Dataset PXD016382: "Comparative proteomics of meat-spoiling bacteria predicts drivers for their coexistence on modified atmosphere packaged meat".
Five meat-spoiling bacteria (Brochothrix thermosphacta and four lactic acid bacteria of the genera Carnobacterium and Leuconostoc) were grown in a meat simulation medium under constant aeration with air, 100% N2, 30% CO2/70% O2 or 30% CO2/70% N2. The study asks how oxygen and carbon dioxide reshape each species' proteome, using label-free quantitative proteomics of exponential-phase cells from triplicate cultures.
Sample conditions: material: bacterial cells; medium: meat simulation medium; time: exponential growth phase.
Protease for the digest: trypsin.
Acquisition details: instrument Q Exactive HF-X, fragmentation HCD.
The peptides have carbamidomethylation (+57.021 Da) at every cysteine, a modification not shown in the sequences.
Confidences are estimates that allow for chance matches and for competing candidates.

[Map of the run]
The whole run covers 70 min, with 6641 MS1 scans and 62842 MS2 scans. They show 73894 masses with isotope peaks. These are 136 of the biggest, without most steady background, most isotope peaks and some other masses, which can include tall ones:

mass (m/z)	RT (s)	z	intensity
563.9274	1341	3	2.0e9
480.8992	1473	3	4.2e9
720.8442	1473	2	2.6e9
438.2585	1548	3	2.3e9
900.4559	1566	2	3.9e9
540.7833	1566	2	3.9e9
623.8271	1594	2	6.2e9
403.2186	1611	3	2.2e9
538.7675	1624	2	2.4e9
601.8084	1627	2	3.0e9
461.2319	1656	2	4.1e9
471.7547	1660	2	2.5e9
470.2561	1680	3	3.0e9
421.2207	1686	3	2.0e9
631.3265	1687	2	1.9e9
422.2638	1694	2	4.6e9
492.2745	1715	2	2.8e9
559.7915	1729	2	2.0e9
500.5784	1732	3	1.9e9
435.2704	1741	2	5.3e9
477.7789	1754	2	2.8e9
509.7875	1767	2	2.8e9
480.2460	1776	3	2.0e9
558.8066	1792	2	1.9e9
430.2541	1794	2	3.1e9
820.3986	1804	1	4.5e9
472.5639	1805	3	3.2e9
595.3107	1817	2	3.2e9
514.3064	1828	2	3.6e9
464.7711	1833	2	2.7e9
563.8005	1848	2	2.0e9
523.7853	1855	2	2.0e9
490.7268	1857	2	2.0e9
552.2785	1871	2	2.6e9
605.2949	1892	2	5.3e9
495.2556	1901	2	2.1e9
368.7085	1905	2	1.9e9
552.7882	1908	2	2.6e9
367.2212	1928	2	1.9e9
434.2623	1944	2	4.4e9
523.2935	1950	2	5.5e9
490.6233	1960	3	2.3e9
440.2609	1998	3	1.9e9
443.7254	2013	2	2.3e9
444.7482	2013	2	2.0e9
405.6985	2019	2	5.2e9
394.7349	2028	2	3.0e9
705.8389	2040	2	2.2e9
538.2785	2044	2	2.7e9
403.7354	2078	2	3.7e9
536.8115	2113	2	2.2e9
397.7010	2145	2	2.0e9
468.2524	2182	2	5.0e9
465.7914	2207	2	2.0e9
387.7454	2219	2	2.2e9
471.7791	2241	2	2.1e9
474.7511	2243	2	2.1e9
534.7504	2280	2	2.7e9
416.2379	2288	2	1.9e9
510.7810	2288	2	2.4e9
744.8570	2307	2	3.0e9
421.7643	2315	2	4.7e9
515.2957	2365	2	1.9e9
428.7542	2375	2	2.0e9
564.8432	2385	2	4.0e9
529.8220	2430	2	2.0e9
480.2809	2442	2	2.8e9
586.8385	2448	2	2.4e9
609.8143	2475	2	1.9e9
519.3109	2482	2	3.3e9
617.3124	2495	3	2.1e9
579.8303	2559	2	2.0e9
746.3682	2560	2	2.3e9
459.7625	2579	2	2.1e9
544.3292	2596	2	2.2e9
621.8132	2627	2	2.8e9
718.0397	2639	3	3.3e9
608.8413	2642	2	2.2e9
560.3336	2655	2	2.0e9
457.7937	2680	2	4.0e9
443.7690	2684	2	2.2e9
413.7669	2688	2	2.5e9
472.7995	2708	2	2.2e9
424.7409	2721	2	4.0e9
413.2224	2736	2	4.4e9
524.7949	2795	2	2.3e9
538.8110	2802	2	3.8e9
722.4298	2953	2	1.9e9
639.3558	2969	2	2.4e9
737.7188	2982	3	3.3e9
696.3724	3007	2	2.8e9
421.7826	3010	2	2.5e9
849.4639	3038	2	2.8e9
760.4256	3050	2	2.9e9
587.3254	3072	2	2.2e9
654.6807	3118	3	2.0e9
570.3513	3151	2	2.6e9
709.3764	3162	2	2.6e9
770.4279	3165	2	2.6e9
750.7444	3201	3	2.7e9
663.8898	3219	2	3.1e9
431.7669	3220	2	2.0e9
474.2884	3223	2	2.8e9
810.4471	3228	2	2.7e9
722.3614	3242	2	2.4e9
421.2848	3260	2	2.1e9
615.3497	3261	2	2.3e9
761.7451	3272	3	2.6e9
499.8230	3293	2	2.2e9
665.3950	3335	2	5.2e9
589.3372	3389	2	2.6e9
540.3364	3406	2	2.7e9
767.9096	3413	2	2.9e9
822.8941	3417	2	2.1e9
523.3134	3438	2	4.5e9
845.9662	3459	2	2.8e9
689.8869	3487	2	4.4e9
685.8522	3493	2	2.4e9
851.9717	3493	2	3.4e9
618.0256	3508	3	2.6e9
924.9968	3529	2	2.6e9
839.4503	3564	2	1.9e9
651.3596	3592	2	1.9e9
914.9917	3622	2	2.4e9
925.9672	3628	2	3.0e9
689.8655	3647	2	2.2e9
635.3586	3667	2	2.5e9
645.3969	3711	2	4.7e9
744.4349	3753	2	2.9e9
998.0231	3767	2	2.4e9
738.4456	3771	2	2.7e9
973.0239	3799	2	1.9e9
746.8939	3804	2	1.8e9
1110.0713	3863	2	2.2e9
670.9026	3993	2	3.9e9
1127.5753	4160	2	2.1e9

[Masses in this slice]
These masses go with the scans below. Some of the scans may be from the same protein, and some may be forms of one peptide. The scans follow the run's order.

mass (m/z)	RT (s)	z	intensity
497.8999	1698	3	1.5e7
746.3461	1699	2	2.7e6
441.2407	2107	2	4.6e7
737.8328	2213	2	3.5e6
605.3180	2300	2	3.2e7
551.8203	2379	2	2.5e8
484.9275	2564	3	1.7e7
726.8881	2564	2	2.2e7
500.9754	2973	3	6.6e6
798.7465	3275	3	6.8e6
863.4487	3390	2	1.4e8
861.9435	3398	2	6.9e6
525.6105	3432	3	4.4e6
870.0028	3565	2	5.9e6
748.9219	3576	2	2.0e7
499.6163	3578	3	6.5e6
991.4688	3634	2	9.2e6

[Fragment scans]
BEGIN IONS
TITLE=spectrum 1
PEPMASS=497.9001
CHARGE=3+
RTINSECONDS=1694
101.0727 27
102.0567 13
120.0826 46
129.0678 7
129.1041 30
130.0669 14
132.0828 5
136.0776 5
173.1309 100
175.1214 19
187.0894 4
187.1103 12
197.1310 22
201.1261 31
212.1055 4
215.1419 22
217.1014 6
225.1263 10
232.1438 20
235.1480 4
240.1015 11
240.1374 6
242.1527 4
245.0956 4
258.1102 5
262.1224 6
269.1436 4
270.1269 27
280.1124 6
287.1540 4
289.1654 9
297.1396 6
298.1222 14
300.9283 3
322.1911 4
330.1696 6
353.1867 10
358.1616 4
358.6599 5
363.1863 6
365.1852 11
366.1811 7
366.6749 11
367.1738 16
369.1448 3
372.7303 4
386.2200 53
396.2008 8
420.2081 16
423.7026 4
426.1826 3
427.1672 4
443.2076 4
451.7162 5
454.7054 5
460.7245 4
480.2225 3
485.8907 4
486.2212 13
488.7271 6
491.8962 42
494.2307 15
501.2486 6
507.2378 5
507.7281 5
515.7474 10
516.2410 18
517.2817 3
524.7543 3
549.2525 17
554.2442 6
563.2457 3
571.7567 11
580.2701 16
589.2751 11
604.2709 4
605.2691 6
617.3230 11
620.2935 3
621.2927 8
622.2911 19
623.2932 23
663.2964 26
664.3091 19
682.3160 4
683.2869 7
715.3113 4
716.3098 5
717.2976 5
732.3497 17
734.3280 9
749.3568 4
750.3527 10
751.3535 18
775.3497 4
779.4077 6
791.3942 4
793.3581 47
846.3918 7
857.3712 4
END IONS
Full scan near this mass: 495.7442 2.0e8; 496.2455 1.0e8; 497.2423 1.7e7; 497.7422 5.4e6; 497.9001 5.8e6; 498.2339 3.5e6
Peaks accounted for: 101.0727 is a1; 102.0567 is Imm-E; 175.1214 is y1; 287.1540 is a2; 289.1654 is y2; 297.1396 is b2-H2O; 298.1222 is b2-NH3; 396.2008 is y6^2; 420.2081 is y3; 426.1826 is b3-H2O; 427.1672 is b3-NH3; 451.7162 is y7-H2O^2; 460.7245 is y7^2; 491.8962 is prec-H2O^3; 515.7474 is y8-H2O^2; 516.2410 is y8-NH3^2; 524.7543 is y8^2; 549.2525 is y4; 554.2442 is b4-H2O; 580.2701 is y9-H2O^2; 589.2751 is y9^2; 663.2964 is y5; 682.3160 is y10^2; 683.2869 is b5-H2O; 791.3942 is y6
Best hit: QWEQEKNEMNR, probability 99%
Protein: Arginine deiminase family protein (RAK27_03465, A0AAW9K1S5)
Another precursor seems to contribute: TVEYDPNR [z=2] - 201.1261 is b2; 330.1696 is b3; 386.2200 is y3; 501.2486 is y4; 793.3581 is y6

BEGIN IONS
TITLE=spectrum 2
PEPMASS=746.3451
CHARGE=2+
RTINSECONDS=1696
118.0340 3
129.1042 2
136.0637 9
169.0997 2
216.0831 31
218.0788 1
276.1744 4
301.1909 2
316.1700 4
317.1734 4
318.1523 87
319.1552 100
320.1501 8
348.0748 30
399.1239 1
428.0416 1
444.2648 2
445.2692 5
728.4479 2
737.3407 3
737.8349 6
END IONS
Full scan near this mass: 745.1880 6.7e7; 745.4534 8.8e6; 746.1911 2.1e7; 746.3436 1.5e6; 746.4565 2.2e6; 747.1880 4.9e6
Peaks accounted for: 737.3407 is prec-H2O^2; 737.8349 is prec-NH3^2
Best hit: QWEQEKNEMNR, probability 60%
Protein: Arginine deiminase family protein (RAK27_03465, A0AAW9K1S5), if the peptide is right

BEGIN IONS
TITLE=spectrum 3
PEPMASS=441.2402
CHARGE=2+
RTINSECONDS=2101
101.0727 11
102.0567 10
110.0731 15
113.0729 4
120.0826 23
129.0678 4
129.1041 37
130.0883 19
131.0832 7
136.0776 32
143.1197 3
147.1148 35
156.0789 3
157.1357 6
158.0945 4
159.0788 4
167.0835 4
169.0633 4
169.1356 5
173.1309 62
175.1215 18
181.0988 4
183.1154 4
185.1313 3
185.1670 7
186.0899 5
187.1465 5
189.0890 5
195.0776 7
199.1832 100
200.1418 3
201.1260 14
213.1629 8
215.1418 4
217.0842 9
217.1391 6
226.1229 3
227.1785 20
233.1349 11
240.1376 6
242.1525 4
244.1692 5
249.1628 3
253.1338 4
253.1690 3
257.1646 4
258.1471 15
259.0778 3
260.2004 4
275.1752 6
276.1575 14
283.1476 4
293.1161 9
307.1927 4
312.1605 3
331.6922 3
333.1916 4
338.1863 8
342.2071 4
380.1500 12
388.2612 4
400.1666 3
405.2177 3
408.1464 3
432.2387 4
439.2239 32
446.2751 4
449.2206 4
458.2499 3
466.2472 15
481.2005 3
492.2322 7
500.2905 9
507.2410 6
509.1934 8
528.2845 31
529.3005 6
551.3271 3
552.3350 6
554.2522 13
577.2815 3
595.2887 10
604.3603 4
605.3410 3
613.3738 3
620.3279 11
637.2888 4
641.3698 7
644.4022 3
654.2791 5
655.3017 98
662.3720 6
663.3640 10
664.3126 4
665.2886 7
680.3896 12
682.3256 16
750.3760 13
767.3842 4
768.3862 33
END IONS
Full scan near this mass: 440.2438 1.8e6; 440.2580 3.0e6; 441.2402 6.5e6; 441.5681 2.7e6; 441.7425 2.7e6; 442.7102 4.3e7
Peaks accounted for: 102.0567 is Imm-E; 129.1041 is y1-H2O; 130.0883 is y1-NH3; 136.0776 is Imm-Y; 147.1148 is y1; 199.1832 is a2; 227.1785 is b2; 258.1471 is y2-H2O; 276.1575 is y2; 380.1500 is internal TDY; 408.1464 is internal DYE; 432.2387 is prec-H2O^2; 439.2239 is y3; 509.1934 is internal TDYE; 554.2522 is y4; 637.2888 is y5-H2O; 655.3017 is y5; 750.3760 is y6-H2O; 768.3862 is y6
Best hit: LLTDYEK, probability 98%
Protein: Arginine deiminase family protein (RAK27_03465, A0AAW9K1S5)

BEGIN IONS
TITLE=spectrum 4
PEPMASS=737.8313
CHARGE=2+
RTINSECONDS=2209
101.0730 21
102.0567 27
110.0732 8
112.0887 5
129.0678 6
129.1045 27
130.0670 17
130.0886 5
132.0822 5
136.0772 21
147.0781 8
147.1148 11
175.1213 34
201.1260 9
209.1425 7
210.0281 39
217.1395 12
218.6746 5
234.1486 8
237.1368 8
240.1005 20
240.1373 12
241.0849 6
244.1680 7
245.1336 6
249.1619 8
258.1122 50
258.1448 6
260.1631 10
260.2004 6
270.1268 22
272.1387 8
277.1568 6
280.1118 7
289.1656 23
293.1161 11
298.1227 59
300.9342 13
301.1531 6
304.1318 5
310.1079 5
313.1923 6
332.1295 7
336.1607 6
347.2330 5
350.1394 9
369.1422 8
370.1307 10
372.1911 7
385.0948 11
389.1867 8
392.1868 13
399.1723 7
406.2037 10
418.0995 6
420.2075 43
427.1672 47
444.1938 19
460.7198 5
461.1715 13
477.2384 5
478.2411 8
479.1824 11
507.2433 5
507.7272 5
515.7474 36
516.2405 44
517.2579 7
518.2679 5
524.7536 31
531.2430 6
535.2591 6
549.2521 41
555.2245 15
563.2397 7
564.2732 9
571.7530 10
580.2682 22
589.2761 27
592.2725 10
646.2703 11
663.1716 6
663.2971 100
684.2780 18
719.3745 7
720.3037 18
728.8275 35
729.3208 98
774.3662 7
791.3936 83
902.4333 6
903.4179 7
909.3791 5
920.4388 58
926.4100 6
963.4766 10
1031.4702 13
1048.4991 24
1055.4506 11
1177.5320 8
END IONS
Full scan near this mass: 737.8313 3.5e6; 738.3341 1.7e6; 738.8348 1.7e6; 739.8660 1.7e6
Relative to scan 1, the neutral mass is about 17.03 Da lighter. Shared peaks include that scan's y2, y3, y4, y5, y6, y7^2, y8^2 and y9^2.
Peaks accounted for: 101.0730 is Imm-Q; 102.0567 is Imm-E; 112.0887 is Imm-R-NH3; 175.1213 is y1; 240.1005 is internal EQ-H2O; 258.1122 is internal EQ; 270.1268 is a2; 272.1387 is y2-NH3; 280.1118 is b2-H2O; 289.1656 is y2; 298.1227 is b2; 372.1911 is internal EKN; 399.1723 is a3; 420.2075 is y3; 427.1672 is b3; 444.1938 is internal WEQ; 460.7198 is y7^2; 515.7474 is y8-H2O^2; 516.2405 is y8-NH3^2; 524.7536 is y8^2; 531.2430 is y4-H2O; 549.2521 is y4; 555.2245 is b4; 580.2682 is y9-H2O^2; 589.2761 is y9^2; 646.2703 is y5-NH3; 663.2971 is y5; 684.2780 is b5; 728.8275 is prec-H2O^2; 729.3208 is prec-NH3^2; 774.3662 is y6-NH3; 791.3936 is y6; 902.4333 is y7-H2O; 903.4179 is y7-NH3; 909.3791 is b7-NH3; 920.4388 is y7; 926.4100 is b7; 1031.4702 is y8-NH3; 1048.4991 is y8; 1055.4506 is b8; 1177.5320 is y9
Best hit: [-17.0265]-QWEQEKNEMNR, probability 99%
Protein: Arginine deiminase family protein (RAK27_03465, A0AAW9K1S5)

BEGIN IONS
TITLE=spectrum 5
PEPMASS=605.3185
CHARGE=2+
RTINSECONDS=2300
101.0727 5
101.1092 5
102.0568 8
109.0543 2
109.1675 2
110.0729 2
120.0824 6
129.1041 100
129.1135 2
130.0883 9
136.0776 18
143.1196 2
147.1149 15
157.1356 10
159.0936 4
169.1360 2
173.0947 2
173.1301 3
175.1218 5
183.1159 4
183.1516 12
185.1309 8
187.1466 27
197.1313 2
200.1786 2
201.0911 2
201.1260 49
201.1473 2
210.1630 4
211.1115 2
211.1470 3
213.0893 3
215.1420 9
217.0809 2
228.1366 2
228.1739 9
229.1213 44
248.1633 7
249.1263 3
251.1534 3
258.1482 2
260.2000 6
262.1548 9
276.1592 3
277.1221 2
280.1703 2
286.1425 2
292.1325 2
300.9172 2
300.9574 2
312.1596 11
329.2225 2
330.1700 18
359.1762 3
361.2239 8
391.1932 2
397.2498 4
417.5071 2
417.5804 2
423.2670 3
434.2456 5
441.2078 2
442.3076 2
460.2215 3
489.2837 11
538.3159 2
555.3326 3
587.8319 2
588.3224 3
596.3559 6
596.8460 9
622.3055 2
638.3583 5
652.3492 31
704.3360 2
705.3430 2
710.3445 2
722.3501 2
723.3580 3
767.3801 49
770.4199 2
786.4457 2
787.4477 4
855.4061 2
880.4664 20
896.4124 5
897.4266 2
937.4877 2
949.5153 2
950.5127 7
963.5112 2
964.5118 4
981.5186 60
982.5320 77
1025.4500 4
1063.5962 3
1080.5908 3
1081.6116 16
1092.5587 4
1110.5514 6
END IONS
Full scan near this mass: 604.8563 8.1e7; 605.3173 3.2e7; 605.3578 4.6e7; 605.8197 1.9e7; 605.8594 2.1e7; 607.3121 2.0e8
Peaks accounted for: 101.0727 is Imm-Q; 102.0568 is Imm-E; 129.1135 is Imm-R; 136.0776 is Imm-Y; 175.1218 is y1; 201.1260 is a2; 211.1115 is b2-H2O; 229.1213 is b2; 262.1548 is y2; 312.1596 is b3-H2O; 330.1700 is b3; 361.2239 is y3; 489.2837 is y4; 652.3492 is y5; 767.3801 is y6; 880.4664 is y7; 963.5112 is y8-H2O; 981.5186 is y8; 1110.5514 is y9
Best hit: VETLDYQVSR, probability 99%
Protein: Arginine deiminase family protein (RAK27_03465, A0AAW9K1S5)
Another precursor seems to contribute: KVTIETNYLK [z=2] - 147.1149 is y1; 228.1739 is b2; 260.2000 is y2; 329.2225 is b3; 423.2670 is y3; 442.3076 is b4; 638.3583 is y5; 786.4457 is b7; 949.5153 is b8

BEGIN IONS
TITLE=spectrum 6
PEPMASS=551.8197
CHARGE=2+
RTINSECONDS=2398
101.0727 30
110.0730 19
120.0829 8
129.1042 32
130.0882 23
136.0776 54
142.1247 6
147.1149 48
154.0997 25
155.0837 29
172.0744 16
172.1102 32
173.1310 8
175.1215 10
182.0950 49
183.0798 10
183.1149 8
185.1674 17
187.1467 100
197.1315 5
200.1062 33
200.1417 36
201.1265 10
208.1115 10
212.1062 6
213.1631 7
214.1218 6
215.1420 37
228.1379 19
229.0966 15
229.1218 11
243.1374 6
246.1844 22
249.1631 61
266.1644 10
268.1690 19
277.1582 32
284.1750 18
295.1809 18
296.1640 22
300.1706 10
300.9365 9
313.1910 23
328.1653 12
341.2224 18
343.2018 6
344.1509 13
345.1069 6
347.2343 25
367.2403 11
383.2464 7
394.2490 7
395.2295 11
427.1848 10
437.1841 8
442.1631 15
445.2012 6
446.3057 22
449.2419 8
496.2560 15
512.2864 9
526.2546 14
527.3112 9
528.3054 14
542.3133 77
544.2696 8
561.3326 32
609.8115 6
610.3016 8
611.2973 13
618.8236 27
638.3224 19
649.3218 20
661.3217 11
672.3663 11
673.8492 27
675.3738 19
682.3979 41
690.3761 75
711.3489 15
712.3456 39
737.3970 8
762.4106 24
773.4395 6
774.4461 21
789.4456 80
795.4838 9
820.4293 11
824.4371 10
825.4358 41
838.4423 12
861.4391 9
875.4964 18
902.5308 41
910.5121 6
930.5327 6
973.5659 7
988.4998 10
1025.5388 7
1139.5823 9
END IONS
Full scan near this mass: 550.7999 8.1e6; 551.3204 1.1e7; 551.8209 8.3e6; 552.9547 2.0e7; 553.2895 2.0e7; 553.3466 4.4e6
Peaks accounted for: 101.0727 is a1; 129.1042 is y1-H2O; 130.0882 is y1-NH3; 147.1149 is y1; 172.1102 is a2; 182.0950 is b2-H2O; 183.0798 is b2-NH3; 200.1062 is b2; 246.1844 is y2; 295.1809 is b3-H2O; 296.1640 is b3-NH3; 313.1910 is b3; 344.1509 is internal VED; 347.2343 is y3; 394.2490 is b4-H2O; 395.2295 is y7^2; 445.2012 is internal EDVT; 446.3057 is y4; 542.3133 is prec-H2O^2; 561.3326 is y5; 638.3224 is b6-H2O; 672.3663 is y6-H2O; 690.3761 is y6; 737.3970 is b7-H2O; 789.4456 is y7; 838.4423 is b8-H2O; 902.5308 is y8; 973.5659 is y9
Best hit: QAIVEDVTVK isolated at M+1, probability 90%
Protein: Large ribosomal subunit protein uL10 (rplJ, A0AAW9JVB0)
Another precursor seems to contribute: LYITNAYSR [z=2] - 175.1215 is y1; 277.1582 is b2; 496.2560 is y4; 610.3016 is y5; 711.3489 is y6; 824.4371 is y7

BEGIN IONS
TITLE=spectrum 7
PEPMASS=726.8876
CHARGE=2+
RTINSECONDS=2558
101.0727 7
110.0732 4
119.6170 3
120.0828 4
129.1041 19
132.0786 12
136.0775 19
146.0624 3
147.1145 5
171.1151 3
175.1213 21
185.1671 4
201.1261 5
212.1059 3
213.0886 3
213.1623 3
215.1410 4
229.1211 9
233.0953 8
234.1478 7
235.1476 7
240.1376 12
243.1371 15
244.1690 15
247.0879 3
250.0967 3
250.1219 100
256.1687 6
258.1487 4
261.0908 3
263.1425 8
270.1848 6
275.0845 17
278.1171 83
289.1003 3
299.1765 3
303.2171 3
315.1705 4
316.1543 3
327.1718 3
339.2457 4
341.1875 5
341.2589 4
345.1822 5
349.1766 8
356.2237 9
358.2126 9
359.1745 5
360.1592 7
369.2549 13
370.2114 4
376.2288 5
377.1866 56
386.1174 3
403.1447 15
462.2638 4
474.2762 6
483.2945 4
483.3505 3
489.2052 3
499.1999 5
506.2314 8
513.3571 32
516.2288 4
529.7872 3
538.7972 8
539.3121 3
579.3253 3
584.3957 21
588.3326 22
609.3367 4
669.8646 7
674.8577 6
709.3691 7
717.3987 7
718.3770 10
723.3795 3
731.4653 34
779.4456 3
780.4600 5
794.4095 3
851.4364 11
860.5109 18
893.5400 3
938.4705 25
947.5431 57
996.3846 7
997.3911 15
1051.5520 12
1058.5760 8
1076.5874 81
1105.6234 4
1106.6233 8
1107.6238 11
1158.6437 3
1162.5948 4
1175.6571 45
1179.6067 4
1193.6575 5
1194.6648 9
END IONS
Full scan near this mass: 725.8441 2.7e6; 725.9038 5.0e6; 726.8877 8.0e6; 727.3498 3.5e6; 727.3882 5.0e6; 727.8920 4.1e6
Peaks accounted for: 120.0828 is Imm-F; 136.0775 is Imm-Y; 175.1213 is y1; 201.1261 is internal VE-CO; 229.1211 is internal VE; 235.1476 is internal YV-CO; 250.1219 is a2; 261.0908 is b2-NH3; 263.1425 is internal YV; 278.1171 is b2; 303.2171 is y2; 316.1543 is internal VES; 339.2457 is internal PLK; 359.1745 is b3-H2O; 360.1592 is b3-NH3; 377.1866 is b3; 474.2762 is y8^2; 489.2052 is b4-NH3; 506.2314 is b4; 513.3571 is y4; 529.7872 is y9-H2O^2; 538.7972 is y9^2; 579.3253 is y10-H2O^2; 584.3957 is y5; 588.3326 is y10^2; 669.8646 is y11^2; 718.3770 is prec-NH3^2; 731.4653 is y6; 860.5109 is y7; 947.5431 is y8; 1058.5760 is y9-H2O; 1076.5874 is y9; 1175.6571 is y10
Best hit: NYVESEFAPLKR, probability 99%
Protein: Arginine deiminase family protein (RAK27_03465, A0AAW9K1S5)
Another precursor seems to contribute: NCQLSGANFIDSK [z=2] - 147.1145 is y1; 234.1478 is y2; 275.0845 is b2; 349.1766 is y3; 403.1447 is b3; 462.2638 is y4; 516.2288 is b4; 609.3367 is y5; 723.3795 is y6; 794.4095 is y7; 851.4364 is y8; 938.4705 is y9; 1051.5520 is y10

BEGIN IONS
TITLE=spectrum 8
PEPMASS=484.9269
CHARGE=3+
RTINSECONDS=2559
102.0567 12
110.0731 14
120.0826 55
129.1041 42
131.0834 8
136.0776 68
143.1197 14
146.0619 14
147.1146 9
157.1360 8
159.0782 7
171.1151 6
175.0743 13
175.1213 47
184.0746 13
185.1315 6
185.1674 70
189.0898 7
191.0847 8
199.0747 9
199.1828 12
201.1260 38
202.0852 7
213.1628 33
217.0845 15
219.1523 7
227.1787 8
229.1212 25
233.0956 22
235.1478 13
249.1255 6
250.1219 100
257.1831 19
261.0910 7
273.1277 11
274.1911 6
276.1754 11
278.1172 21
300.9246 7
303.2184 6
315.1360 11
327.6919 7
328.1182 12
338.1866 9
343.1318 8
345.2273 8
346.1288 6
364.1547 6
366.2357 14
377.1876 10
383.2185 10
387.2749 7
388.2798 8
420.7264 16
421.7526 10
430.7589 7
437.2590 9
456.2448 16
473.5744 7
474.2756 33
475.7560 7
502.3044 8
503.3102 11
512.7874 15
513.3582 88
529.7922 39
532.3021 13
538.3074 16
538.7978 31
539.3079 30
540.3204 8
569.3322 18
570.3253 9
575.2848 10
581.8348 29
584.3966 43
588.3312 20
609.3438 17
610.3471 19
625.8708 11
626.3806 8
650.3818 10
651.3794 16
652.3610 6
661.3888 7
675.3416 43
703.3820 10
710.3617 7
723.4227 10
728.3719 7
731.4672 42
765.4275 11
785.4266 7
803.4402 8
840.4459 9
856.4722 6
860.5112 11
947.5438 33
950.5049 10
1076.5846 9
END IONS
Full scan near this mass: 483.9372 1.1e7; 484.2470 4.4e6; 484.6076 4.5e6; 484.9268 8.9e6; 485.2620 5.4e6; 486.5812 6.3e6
The same neutral mass as scan 7, at another charge and at about the same time. The peaks in common include scan 7's y5, y6, y7, y8, y8^2, y9, y9^2 and y10^2.
Peaks accounted for: 102.0567 is Imm-E; 120.0826 is Imm-F; 136.0776 is Imm-Y; 175.1213 is y1; 189.0898 is internal ES-CO; 199.0747 is internal ES-H2O; 201.1260 is internal VE-CO; 217.0845 is internal ES; 229.1212 is internal VE; 250.1219 is a2; 257.1831 is y4^2; 261.0910 is b2-NH3; 278.1172 is b2; 303.2184 is y2; 328.1182 is internal ESE-H2O; 346.1288 is internal ESE; 364.1547 is internal SEF; 366.2357 is y6^2; 377.1876 is b3; 421.7526 is y7-H2O^2; 430.7589 is y7^2; 474.2756 is y8^2; 513.3582 is y4; 529.7922 is y9-H2O^2; 538.7978 is y9^2; 584.3966 is y5; 588.3312 is y10^2; 731.4672 is y6; 860.5112 is y7; 947.5438 is y8; 1076.5846 is y9
Best hit: NYVESEFAPLKR, probability 99%
Protein: Arginine deiminase family protein (RAK27_03465, A0AAW9K1S5)

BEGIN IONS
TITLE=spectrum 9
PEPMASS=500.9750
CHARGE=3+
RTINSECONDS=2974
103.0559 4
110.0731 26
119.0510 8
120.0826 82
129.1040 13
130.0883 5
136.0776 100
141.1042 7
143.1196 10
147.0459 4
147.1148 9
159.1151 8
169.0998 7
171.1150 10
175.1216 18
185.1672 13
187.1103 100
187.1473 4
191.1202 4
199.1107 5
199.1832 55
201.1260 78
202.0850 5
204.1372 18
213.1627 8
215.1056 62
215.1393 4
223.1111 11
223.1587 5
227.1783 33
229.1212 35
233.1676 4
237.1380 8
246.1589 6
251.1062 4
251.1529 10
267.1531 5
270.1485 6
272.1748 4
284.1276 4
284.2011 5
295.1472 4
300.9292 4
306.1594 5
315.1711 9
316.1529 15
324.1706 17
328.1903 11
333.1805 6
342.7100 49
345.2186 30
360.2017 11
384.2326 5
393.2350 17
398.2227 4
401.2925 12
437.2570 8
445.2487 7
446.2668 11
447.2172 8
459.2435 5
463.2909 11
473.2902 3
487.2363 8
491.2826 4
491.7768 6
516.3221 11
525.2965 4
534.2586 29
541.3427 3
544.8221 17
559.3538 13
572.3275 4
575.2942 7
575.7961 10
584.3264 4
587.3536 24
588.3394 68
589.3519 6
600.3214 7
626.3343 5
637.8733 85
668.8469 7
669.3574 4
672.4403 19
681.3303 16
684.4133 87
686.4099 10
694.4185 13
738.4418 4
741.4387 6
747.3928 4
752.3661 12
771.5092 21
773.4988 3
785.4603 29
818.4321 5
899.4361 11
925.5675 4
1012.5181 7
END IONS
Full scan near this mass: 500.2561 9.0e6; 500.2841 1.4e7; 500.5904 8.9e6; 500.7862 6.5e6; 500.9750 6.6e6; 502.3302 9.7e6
Peaks accounted for: 136.0776 is Imm-Y; 175.1216 is y1; 199.1832 is a2; 227.1783 is b2; 272.1748 is y2; 328.1903 is internal EVV; 463.2909 is y8^2; 544.8221 is y9^2; 588.3394 is y10^2; 637.8733 is y11^2; 694.4185 is y12^2; 738.4418 is y6-NH3; 925.5675 is y8
Best hit: LLVSYGIEVVRPR, probability 99%
Protein: Arginine deiminase family protein (RAK27_03465, A0AAW9K1S5)

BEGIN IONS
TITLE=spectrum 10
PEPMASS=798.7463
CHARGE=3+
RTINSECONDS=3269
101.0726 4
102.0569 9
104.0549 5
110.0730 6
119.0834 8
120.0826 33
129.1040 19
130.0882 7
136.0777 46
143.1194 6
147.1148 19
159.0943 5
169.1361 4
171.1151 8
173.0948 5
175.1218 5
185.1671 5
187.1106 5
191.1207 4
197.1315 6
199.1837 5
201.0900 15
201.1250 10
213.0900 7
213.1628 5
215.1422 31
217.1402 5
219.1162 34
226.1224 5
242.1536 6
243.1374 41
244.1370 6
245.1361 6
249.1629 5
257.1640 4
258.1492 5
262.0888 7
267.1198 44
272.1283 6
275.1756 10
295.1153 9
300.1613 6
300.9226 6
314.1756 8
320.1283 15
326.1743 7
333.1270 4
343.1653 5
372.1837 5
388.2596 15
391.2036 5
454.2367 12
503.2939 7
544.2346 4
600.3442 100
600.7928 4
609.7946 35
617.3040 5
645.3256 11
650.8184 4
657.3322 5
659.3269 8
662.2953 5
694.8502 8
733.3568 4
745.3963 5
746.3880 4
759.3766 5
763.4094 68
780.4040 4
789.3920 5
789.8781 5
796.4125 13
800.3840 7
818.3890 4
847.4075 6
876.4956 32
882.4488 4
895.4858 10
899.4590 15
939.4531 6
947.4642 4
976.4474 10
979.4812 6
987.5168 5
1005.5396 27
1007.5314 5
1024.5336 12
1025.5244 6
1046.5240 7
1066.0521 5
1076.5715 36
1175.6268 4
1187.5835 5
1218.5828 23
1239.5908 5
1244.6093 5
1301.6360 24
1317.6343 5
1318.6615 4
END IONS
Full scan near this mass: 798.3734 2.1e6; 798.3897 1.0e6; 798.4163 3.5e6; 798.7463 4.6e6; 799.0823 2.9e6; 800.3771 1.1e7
Peaks accounted for: 101.0726 is Imm-Q; 102.0569 is Imm-E; 120.0826 is Imm-F; 129.1040 is y1-H2O; 130.0882 is y1-NH3; 136.0777 is Imm-Y; 143.1194 is internal VA-CO; 147.1148 is y1; 171.1151 is internal VA; 173.0948 is internal AE-CO; 201.0900 is internal AE; 213.0900 is internal PD; 215.1422 is a2; 242.1536 is internal LQ; 243.1374 is b2; 257.1640 is y2-H2O; 258.1492 is y2-NH3; 272.1283 is internal GDV; 275.1756 is y2; 300.1613 is internal VAE; 314.1756 is internal AEL; 320.1283 is internal FGD; 326.1743 is internal PDL; 343.1653 is internal GDVA; 372.1837 is b3; 388.2596 is y3; 454.2367 is internal PDLQ; 503.2939 is y4; 600.3442 is y5; 600.7928 is b11-H2O^2; 609.7946 is b11^2; 650.8184 is b12-NH3^2; 659.3269 is b12^2; 694.8502 is b13^2; 745.3963 is y6-H2O; 746.3880 is y6-NH3; 759.3766 is b14^2; 763.4094 is y6; 800.3840 is b7; 876.4956 is y7; 899.4590 is b8; 1005.5396 is y8; 1046.5240 is b9; 1076.5715 is y9; 1218.5828 is b11
Best hit: LEENGKEVFGDVAELYPDLQK isolated at M+1, probability 99%
Protein: Arginine deiminase family protein (RAK27_03465, A0AAW9K1S5)

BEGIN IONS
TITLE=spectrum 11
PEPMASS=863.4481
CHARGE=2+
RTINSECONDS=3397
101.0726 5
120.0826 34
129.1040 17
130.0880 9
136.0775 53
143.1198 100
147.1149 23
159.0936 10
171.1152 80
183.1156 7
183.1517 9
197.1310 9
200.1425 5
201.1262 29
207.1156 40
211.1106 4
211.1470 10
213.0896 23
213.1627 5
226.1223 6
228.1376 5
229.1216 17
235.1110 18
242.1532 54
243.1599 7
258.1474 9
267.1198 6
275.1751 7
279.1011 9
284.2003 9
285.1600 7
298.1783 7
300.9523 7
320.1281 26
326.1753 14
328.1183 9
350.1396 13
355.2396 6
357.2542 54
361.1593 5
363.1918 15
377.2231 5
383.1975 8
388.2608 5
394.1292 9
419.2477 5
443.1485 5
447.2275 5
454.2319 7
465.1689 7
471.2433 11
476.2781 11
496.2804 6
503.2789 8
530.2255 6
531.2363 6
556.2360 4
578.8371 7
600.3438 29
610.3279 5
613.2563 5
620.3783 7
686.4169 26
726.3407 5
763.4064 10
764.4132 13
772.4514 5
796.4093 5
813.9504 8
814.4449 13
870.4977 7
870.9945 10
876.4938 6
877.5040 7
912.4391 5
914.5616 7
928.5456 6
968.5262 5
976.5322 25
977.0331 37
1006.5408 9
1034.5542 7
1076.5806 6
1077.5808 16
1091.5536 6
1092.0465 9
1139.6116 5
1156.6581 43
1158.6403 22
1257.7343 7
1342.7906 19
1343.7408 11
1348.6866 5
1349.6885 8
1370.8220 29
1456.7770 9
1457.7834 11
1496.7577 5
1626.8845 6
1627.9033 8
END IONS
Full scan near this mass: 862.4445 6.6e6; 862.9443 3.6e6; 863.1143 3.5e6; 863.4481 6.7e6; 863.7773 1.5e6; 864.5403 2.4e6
Peaks accounted for: 101.0726 is Imm-Q; 120.0826 is Imm-F; 129.1040 is y1-H2O; 130.0880 is y1-NH3; 136.0775 is Imm-Y; 147.1149 is y1; 201.1262 is a2; 211.1106 is b2-H2O; 229.1216 is b2; 258.1474 is y2-NH3; 275.1751 is y2; 388.2608 is y3; 600.3438 is y5; 763.4064 is y6; 764.4132 is y6 M+1; 876.4938 is y7; 877.5040 is y7 M+1; 1076.5806 is y9; 1077.5808 is y9 M+1
Best hit: EVFGDVAELYPDLQK isolated at M+3, probability 98%
Protein: Arginine deiminase family protein (RAK27_03465, A0AAW9K1S5)

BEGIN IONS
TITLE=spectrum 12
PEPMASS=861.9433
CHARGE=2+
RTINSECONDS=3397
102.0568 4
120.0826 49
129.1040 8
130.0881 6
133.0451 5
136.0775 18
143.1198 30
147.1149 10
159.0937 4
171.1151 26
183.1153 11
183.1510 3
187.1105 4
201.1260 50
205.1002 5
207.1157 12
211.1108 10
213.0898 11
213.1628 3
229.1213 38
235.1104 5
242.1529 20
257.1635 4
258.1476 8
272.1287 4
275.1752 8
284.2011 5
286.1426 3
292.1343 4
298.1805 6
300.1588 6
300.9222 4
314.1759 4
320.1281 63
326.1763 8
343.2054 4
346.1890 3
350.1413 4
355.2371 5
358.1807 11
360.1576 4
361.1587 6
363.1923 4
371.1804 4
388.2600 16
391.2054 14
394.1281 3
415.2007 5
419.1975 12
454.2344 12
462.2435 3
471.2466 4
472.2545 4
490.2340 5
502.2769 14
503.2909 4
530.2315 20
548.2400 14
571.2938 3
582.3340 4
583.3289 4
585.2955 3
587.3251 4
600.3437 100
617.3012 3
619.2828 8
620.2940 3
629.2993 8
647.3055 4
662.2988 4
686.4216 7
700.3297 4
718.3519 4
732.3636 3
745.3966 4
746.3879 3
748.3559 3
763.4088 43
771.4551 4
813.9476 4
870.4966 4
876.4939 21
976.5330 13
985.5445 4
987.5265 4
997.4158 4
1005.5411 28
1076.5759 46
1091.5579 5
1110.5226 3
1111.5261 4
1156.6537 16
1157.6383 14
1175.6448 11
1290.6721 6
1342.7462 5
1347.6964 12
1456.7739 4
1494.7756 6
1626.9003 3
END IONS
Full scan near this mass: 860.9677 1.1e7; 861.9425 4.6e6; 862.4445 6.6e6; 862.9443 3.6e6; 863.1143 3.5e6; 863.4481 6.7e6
Peaks accounted for: 102.0568 is a1; 120.0826 is Imm-F; 129.1040 is y1-H2O; 130.0881 is y1-NH3; 136.0775 is Imm-Y; 143.1198 is internal VA-CO; 147.1149 is y1; 171.1151 is internal VA; 201.1260 is a2; 205.1002 is internal FG; 211.1108 is b2-H2O; 213.0898 is internal PD; 229.1213 is b2; 242.1529 is internal LQ; 257.1635 is y2-H2O; 258.1476 is y2-NH3; 272.1287 is internal GDV; 275.1752 is y2; 286.1426 is internal DVA; 300.1588 is internal VAE; 314.1759 is internal AEL; 320.1281 is internal FGD; 326.1763 is internal PDL; 358.1807 is b3-H2O; 388.2600 is y3; 415.2007 is b4-H2O; 419.1975 is internal VFGD; 454.2344 is internal PDLQ; 503.2909 is y4; 530.2315 is b5-H2O; 548.2400 is b5; 582.3340 is y5-H2O; 600.3437 is y5; 629.2993 is b6-H2O; 647.3055 is b6; 718.3519 is b7; 745.3966 is y6-H2O; 746.3879 is y6-NH3; 763.4088 is y6; 876.4939 is y7; 987.5265 is y8-H2O; 1005.5411 is y8; 1076.5759 is y9; 1157.6383 is y10-H2O; 1175.6448 is y10; 1290.6721 is y11; 1347.6964 is y12; 1494.7756 is y13
Best hit: EVFGDVAELYPDLQK, probability 99%
Protein: Arginine deiminase family protein (RAK27_03465, A0AAW9K1S5)

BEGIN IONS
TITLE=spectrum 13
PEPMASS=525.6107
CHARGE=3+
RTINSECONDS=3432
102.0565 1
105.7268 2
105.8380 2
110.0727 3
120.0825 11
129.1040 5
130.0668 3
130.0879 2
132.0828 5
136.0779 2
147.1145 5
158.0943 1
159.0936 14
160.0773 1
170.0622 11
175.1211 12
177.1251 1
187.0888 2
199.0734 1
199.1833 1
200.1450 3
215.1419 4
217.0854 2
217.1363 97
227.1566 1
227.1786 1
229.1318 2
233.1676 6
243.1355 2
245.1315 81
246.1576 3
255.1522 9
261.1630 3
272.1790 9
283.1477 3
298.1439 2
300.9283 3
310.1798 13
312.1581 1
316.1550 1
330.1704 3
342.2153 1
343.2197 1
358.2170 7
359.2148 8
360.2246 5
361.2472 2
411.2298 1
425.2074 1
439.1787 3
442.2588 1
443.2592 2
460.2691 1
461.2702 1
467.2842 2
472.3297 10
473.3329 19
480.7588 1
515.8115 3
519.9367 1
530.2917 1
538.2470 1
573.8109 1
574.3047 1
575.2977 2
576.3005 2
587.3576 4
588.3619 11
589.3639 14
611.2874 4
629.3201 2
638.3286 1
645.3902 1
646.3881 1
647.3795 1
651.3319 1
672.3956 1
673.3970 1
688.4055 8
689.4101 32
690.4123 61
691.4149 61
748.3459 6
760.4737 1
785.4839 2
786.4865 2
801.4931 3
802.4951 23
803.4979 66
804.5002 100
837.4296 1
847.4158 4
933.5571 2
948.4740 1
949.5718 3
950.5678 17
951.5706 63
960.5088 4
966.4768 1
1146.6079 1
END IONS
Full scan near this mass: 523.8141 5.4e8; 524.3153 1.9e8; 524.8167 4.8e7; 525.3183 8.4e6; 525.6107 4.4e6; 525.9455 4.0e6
Peaks accounted for: 102.0565 is Imm-E; 110.0727 is Imm-H; 129.1040 is y1-H2O; 130.0879 is y1-NH3; 136.0779 is Imm-Y; 147.1145 is y1; 159.0936 is Imm-W; 272.1790 is a2; 310.1798 is y2; 425.2074 is y3; 480.7588 is y7^2; 519.9367 is prec-NH3^3; 530.2917 is y8^2; 573.8109 is y9^2; 611.2874 is y4; 629.3201 is y10-H2O^2; 638.3286 is y10^2; 748.3459 is y5; 847.4158 is y6; 960.5088 is y7; 1146.6079 is y9
Best hit: WLESVLVHWDYK, probability 90%
Protein: Arginine deiminase family protein (RAK27_03465, A0AAW9K1S5)

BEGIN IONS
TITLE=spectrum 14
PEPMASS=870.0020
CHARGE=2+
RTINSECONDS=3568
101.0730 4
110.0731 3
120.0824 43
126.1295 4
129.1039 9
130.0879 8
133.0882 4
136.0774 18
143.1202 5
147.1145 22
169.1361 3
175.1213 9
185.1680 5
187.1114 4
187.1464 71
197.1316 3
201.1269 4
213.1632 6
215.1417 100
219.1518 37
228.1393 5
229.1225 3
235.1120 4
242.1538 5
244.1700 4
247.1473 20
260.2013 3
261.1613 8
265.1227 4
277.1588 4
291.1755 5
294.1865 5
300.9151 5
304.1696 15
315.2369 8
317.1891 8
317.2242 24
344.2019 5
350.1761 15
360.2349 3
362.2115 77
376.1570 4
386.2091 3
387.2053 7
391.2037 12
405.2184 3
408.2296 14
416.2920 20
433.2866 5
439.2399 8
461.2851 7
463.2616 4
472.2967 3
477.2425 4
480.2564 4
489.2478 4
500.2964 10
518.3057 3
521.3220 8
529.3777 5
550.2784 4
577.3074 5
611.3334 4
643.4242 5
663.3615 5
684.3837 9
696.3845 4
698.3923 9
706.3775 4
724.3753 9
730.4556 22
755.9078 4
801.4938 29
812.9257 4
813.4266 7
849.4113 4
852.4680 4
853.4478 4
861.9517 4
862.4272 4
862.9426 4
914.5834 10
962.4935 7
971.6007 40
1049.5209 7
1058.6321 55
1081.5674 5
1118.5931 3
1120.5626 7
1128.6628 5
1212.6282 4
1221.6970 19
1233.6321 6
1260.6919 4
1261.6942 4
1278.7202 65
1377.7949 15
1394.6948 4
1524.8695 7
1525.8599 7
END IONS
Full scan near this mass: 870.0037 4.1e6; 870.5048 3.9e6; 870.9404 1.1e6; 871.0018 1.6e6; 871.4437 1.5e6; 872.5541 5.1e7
Peaks accounted for: 120.0824 is Imm-F; 129.1039 is y1-H2O; 130.0879 is y1-NH3; 136.0774 is Imm-Y; 147.1145 is y1; 185.1680 is internal IV-CO; 187.1464 is a2; 197.1316 is b2-H2O; 213.1632 is internal IV; 215.1417 is b2; 219.1518 is internal FV-CO; 228.1393 is internal NI; 242.1538 is internal GLA; 247.1473 is internal FV; 260.2013 is y2; 261.1613 is internal IF; 304.1696 is internal FVG; 317.2242 is y3; 344.2019 is b3-H2O; 360.2349 is internal IFV; 362.2115 is b3; 386.2091 is internal LASN; 416.2920 is y4; 433.2866 is a4; 461.2851 is b4; 500.2964 is b5-H2O; 518.3057 is b5; 529.3777 is y5; 643.4242 is y6; 663.3615 is b6-H2O; 730.4556 is y7; 801.4938 is y8; 914.5834 is y9; 971.6007 is y10; 1058.6321 is y11; 1221.6970 is y12; 1261.6942 is y13-NH3; 1278.7202 is y13; 1377.7949 is y14; 1524.8695 is y15; 1525.8599 is y15 M+1
Best hit: TIFVGYSGLASNIVGIK, probability 99%
Protein: Arginine deiminase family protein (RAK27_03465, A0AAW9K1S5)
Another precursor seems to contribute: EYTILASLEAATSDQK [z=2] - 849.4113 is y8; 962.4935 is y9; 1049.5209 is y10; 1120.5626 is y11

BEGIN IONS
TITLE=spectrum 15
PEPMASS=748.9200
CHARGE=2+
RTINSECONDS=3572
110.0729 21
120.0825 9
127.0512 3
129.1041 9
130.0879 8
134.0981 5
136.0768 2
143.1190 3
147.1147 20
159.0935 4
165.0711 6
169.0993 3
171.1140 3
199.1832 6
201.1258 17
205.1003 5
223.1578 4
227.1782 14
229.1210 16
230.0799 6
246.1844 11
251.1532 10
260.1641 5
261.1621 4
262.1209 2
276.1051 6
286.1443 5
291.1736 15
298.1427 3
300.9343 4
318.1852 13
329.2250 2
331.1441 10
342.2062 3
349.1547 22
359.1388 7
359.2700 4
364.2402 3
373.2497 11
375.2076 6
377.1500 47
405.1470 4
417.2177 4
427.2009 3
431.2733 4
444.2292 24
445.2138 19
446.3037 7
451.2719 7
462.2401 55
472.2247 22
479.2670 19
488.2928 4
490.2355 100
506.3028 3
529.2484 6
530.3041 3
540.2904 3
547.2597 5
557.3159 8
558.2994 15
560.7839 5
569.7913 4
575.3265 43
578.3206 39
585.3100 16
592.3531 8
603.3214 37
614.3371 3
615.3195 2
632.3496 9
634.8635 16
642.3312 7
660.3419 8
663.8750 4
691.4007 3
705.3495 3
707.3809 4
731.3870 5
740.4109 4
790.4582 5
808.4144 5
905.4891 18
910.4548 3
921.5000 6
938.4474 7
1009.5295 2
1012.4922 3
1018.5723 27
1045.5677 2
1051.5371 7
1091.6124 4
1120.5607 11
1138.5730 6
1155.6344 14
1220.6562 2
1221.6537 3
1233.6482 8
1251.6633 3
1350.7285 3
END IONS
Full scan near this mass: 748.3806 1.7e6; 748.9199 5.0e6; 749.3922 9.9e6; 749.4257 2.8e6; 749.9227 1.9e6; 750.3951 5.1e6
Peaks accounted for: 110.0729 is Imm-H; 129.1041 is y1-H2O; 130.0879 is y1-NH3; 147.1147 is y1; 201.1258 is a2; 229.1210 is b2; 246.1844 is y2; 342.2062 is b3; 359.2700 is y3; 364.2402 is internal ILH; 446.3037 is y4; 451.2719 is a4; 479.2670 is b4; 560.7839 is b10-H2O^2; 569.7913 is b10^2; 578.3206 is y10^2; 592.3531 is b5; 634.8635 is y11^2; 691.4007 is y12^2; 707.3809 is b6; 740.4109 is prec-NH3^2; 790.4582 is y7; 905.4891 is y8; 910.4548 is a8; 938.4474 is b8; 1018.5723 is y9; 1051.5371 is b9; 1120.5607 is b10-H2O; 1138.5730 is b10; 1155.6344 is y10; 1233.6482 is b11-H2O; 1251.6633 is b11; 1350.7285 is b12
Best hit: DILHLDCALSLVK, probability 99%
Protein: Arginine deiminase family protein (RAK27_03465, A0AAW9K1S5)

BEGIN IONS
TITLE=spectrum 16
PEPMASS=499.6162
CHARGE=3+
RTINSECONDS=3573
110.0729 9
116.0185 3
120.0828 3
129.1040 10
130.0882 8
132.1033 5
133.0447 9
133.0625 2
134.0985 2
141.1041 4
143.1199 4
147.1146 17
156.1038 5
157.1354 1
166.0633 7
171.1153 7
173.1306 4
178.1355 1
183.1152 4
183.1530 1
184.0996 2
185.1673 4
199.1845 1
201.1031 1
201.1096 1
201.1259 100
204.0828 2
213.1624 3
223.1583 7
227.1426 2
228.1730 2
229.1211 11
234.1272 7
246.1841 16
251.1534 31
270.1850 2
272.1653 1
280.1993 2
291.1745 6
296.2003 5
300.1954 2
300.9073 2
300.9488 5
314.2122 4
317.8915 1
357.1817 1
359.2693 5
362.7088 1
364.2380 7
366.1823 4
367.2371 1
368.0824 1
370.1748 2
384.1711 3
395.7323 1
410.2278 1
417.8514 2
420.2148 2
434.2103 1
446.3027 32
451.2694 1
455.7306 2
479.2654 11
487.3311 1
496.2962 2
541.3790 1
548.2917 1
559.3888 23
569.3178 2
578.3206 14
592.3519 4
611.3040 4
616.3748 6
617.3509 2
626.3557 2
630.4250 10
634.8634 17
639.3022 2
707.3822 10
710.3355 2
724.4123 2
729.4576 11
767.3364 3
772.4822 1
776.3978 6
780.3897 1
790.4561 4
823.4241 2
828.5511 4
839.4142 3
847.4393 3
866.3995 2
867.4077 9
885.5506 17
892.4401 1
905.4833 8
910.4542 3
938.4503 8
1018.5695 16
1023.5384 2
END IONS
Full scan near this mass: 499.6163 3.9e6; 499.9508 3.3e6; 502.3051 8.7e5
Same neutral mass as scan 15, in a different charge state and at about the same time. The peaks in common include scan 15's y2, y3, y4, y7, y8, y9, y10^2 and y11^2.
Peaks accounted for: 110.0729 is Imm-H; 129.1040 is y1-H2O; 130.0882 is y1-NH3; 133.0447 is Imm-C(cam); 147.1146 is y1; 185.1673 is internal LV-CO; 201.1259 is a2; 213.1624 is internal LV; 223.1583 is internal LH-CO; 228.1730 is y2-H2O; 229.1211 is b2; 246.1841 is y2; 251.1534 is internal LH; 272.1653 is internal ALS; 280.1993 is y5^2; 300.1954 is internal SLV; 314.2122 is a3; 359.2693 is y3; 364.2380 is internal ILH; 366.1823 is internal HLD; 395.7323 is y7^2; 434.2103 is b7^2; 446.3027 is y4; 451.2694 is a4; 479.2654 is b4; 541.3790 is y5-H2O; 559.3888 is y5; 569.3178 is y10-H2O^2; 578.3206 is y10^2; 592.3519 is b5; 630.4250 is y6; 634.8634 is y11^2; 707.3822 is b6; 790.4561 is y7; 839.4142 is a7; 867.4077 is b7; 905.4833 is y8; 910.4542 is a8; 938.4503 is b8; 1018.5695 is y9
Best hit: DILHLDCALSLVK, probability 99%
Protein: Arginine deiminase family protein (RAK27_03465, A0AAW9K1S5)

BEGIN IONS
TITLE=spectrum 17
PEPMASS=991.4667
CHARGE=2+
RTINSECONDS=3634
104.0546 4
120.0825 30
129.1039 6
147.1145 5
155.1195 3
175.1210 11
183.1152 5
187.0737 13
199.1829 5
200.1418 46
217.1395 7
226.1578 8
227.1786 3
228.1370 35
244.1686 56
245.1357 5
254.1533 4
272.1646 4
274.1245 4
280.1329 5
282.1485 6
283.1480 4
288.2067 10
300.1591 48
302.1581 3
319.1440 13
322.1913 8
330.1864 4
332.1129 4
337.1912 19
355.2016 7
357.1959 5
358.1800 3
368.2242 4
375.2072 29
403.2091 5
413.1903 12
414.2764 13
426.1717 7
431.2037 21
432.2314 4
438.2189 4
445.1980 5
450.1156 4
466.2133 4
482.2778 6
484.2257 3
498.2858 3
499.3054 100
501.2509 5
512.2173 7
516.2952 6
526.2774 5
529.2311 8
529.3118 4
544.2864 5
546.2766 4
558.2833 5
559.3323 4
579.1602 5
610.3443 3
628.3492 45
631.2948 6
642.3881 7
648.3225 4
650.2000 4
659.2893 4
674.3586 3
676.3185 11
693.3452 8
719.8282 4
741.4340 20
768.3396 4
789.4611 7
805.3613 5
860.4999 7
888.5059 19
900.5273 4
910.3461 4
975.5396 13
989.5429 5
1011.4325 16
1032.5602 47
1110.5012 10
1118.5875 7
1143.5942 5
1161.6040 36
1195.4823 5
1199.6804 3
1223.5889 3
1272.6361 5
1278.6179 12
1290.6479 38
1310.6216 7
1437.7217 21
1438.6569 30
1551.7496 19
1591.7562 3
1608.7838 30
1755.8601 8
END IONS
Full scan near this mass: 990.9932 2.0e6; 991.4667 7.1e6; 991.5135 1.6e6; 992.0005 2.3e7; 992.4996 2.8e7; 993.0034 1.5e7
Peaks accounted for: 104.0546 is Imm-M; 120.0825 is Imm-F; 129.1039 is y1-H2O; 147.1145 is y1; 187.0737 is b2; 226.1578 is y2-H2O; 244.1686 is y2; 272.1646 is a3; 282.1485 is b3-H2O; 300.1591 is b3; 302.1581 is internal GLM; 403.2091 is a4; 413.1903 is b4-H2O; 414.2764 is y4; 431.2037 is b4; 450.1156 is internal CCE; 516.2952 is a5; 526.2774 is b5-H2O; 544.2864 is b5; 579.1602 is internal CCEE; 631.2948 is y11-NH3^2; 642.3881 is y6; 719.8282 is y12^2; 789.4611 is y7; 860.4999 is y8; 989.5429 is y9; 1118.5875 is y10; 1278.6179 is y11; 1438.6569 is y12; 1551.7496 is y13
Best hit: EGLMICCEEAFLDGIPK, probability 99%
Protein: Arginine deiminase family protein (RAK27_03465, A0AAW9K1S5)
Another precursor seems to contribute: ILSEDISLVGADAMEDFR [z=2] - 175.1210 is y1; 227.1786 is b2; 322.1913 is y2; 558.2833 is b5; 768.3396 is y6; 1011.4325 is y9; 1110.5012 is y10; 1223.5889 is y11; 1310.6216 is y12

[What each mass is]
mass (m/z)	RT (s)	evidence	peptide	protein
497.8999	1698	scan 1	QWEQEKNEMNR	Arginine deiminase family protein (A0AAW9K1S5)
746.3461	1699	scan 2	QWEQEKNEMNR (uncertain)	Arginine deiminase family protein (A0AAW9K1S5), if the peptide is right
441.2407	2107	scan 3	LLTDYEK	Arginine deiminase family protein (A0AAW9K1S5)
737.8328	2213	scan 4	[-17.0265]-QWEQEKNEMNR	Arginine deiminase family protein (A0AAW9K1S5)
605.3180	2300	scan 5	VETLDYQVSR	Arginine deiminase family protein (A0AAW9K1S5)
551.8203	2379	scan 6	QAIVEDVTVK isolated at M+1	rplJ
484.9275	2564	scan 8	NYVESEFAPLKR	Arginine deiminase family protein (A0AAW9K1S5)
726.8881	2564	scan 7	NYVESEFAPLKR	Arginine deiminase family protein (A0AAW9K1S5)
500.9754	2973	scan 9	LLVSYGIEVVRPR	Arginine deiminase family protein (A0AAW9K1S5)
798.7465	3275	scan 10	LEENGKEVFGDVAELYPDLQK isolated at M+1	Arginine deiminase family protein (A0AAW9K1S5)
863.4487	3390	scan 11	EVFGDVAELYPDLQK isolated at M+3	Arginine deiminase family protein (A0AAW9K1S5)
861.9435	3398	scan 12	EVFGDVAELYPDLQK	Arginine deiminase family protein (A0AAW9K1S5)
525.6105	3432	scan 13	WLESVLVHWDYK	Arginine deiminase family protein (A0AAW9K1S5)
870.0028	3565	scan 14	TIFVGYSGLASNIVGIK	Arginine deiminase family protein (A0AAW9K1S5)
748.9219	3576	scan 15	DILHLDCALSLVK	Arginine deiminase family protein (A0AAW9K1S5)
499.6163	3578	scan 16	DILHLDCALSLVK	Arginine deiminase family protein (A0AAW9K1S5)
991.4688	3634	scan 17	EGLMICCEEAFLDGIPK	Arginine deiminase family protein (A0AAW9K1S5)

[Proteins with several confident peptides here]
- Scans 1, 3, 4, 5, 7, 8, 9, 10, 11, 12, 13, 14, 15, 16 and 17: 11 peptides of Arginine deiminase family protein (RAK27_03465, A0AAW9K1S5). These scans cover residues 4-15, 44-95, 184-212, 221-250 and 300-309 of its 328 residues. Scan 2 may belong here too.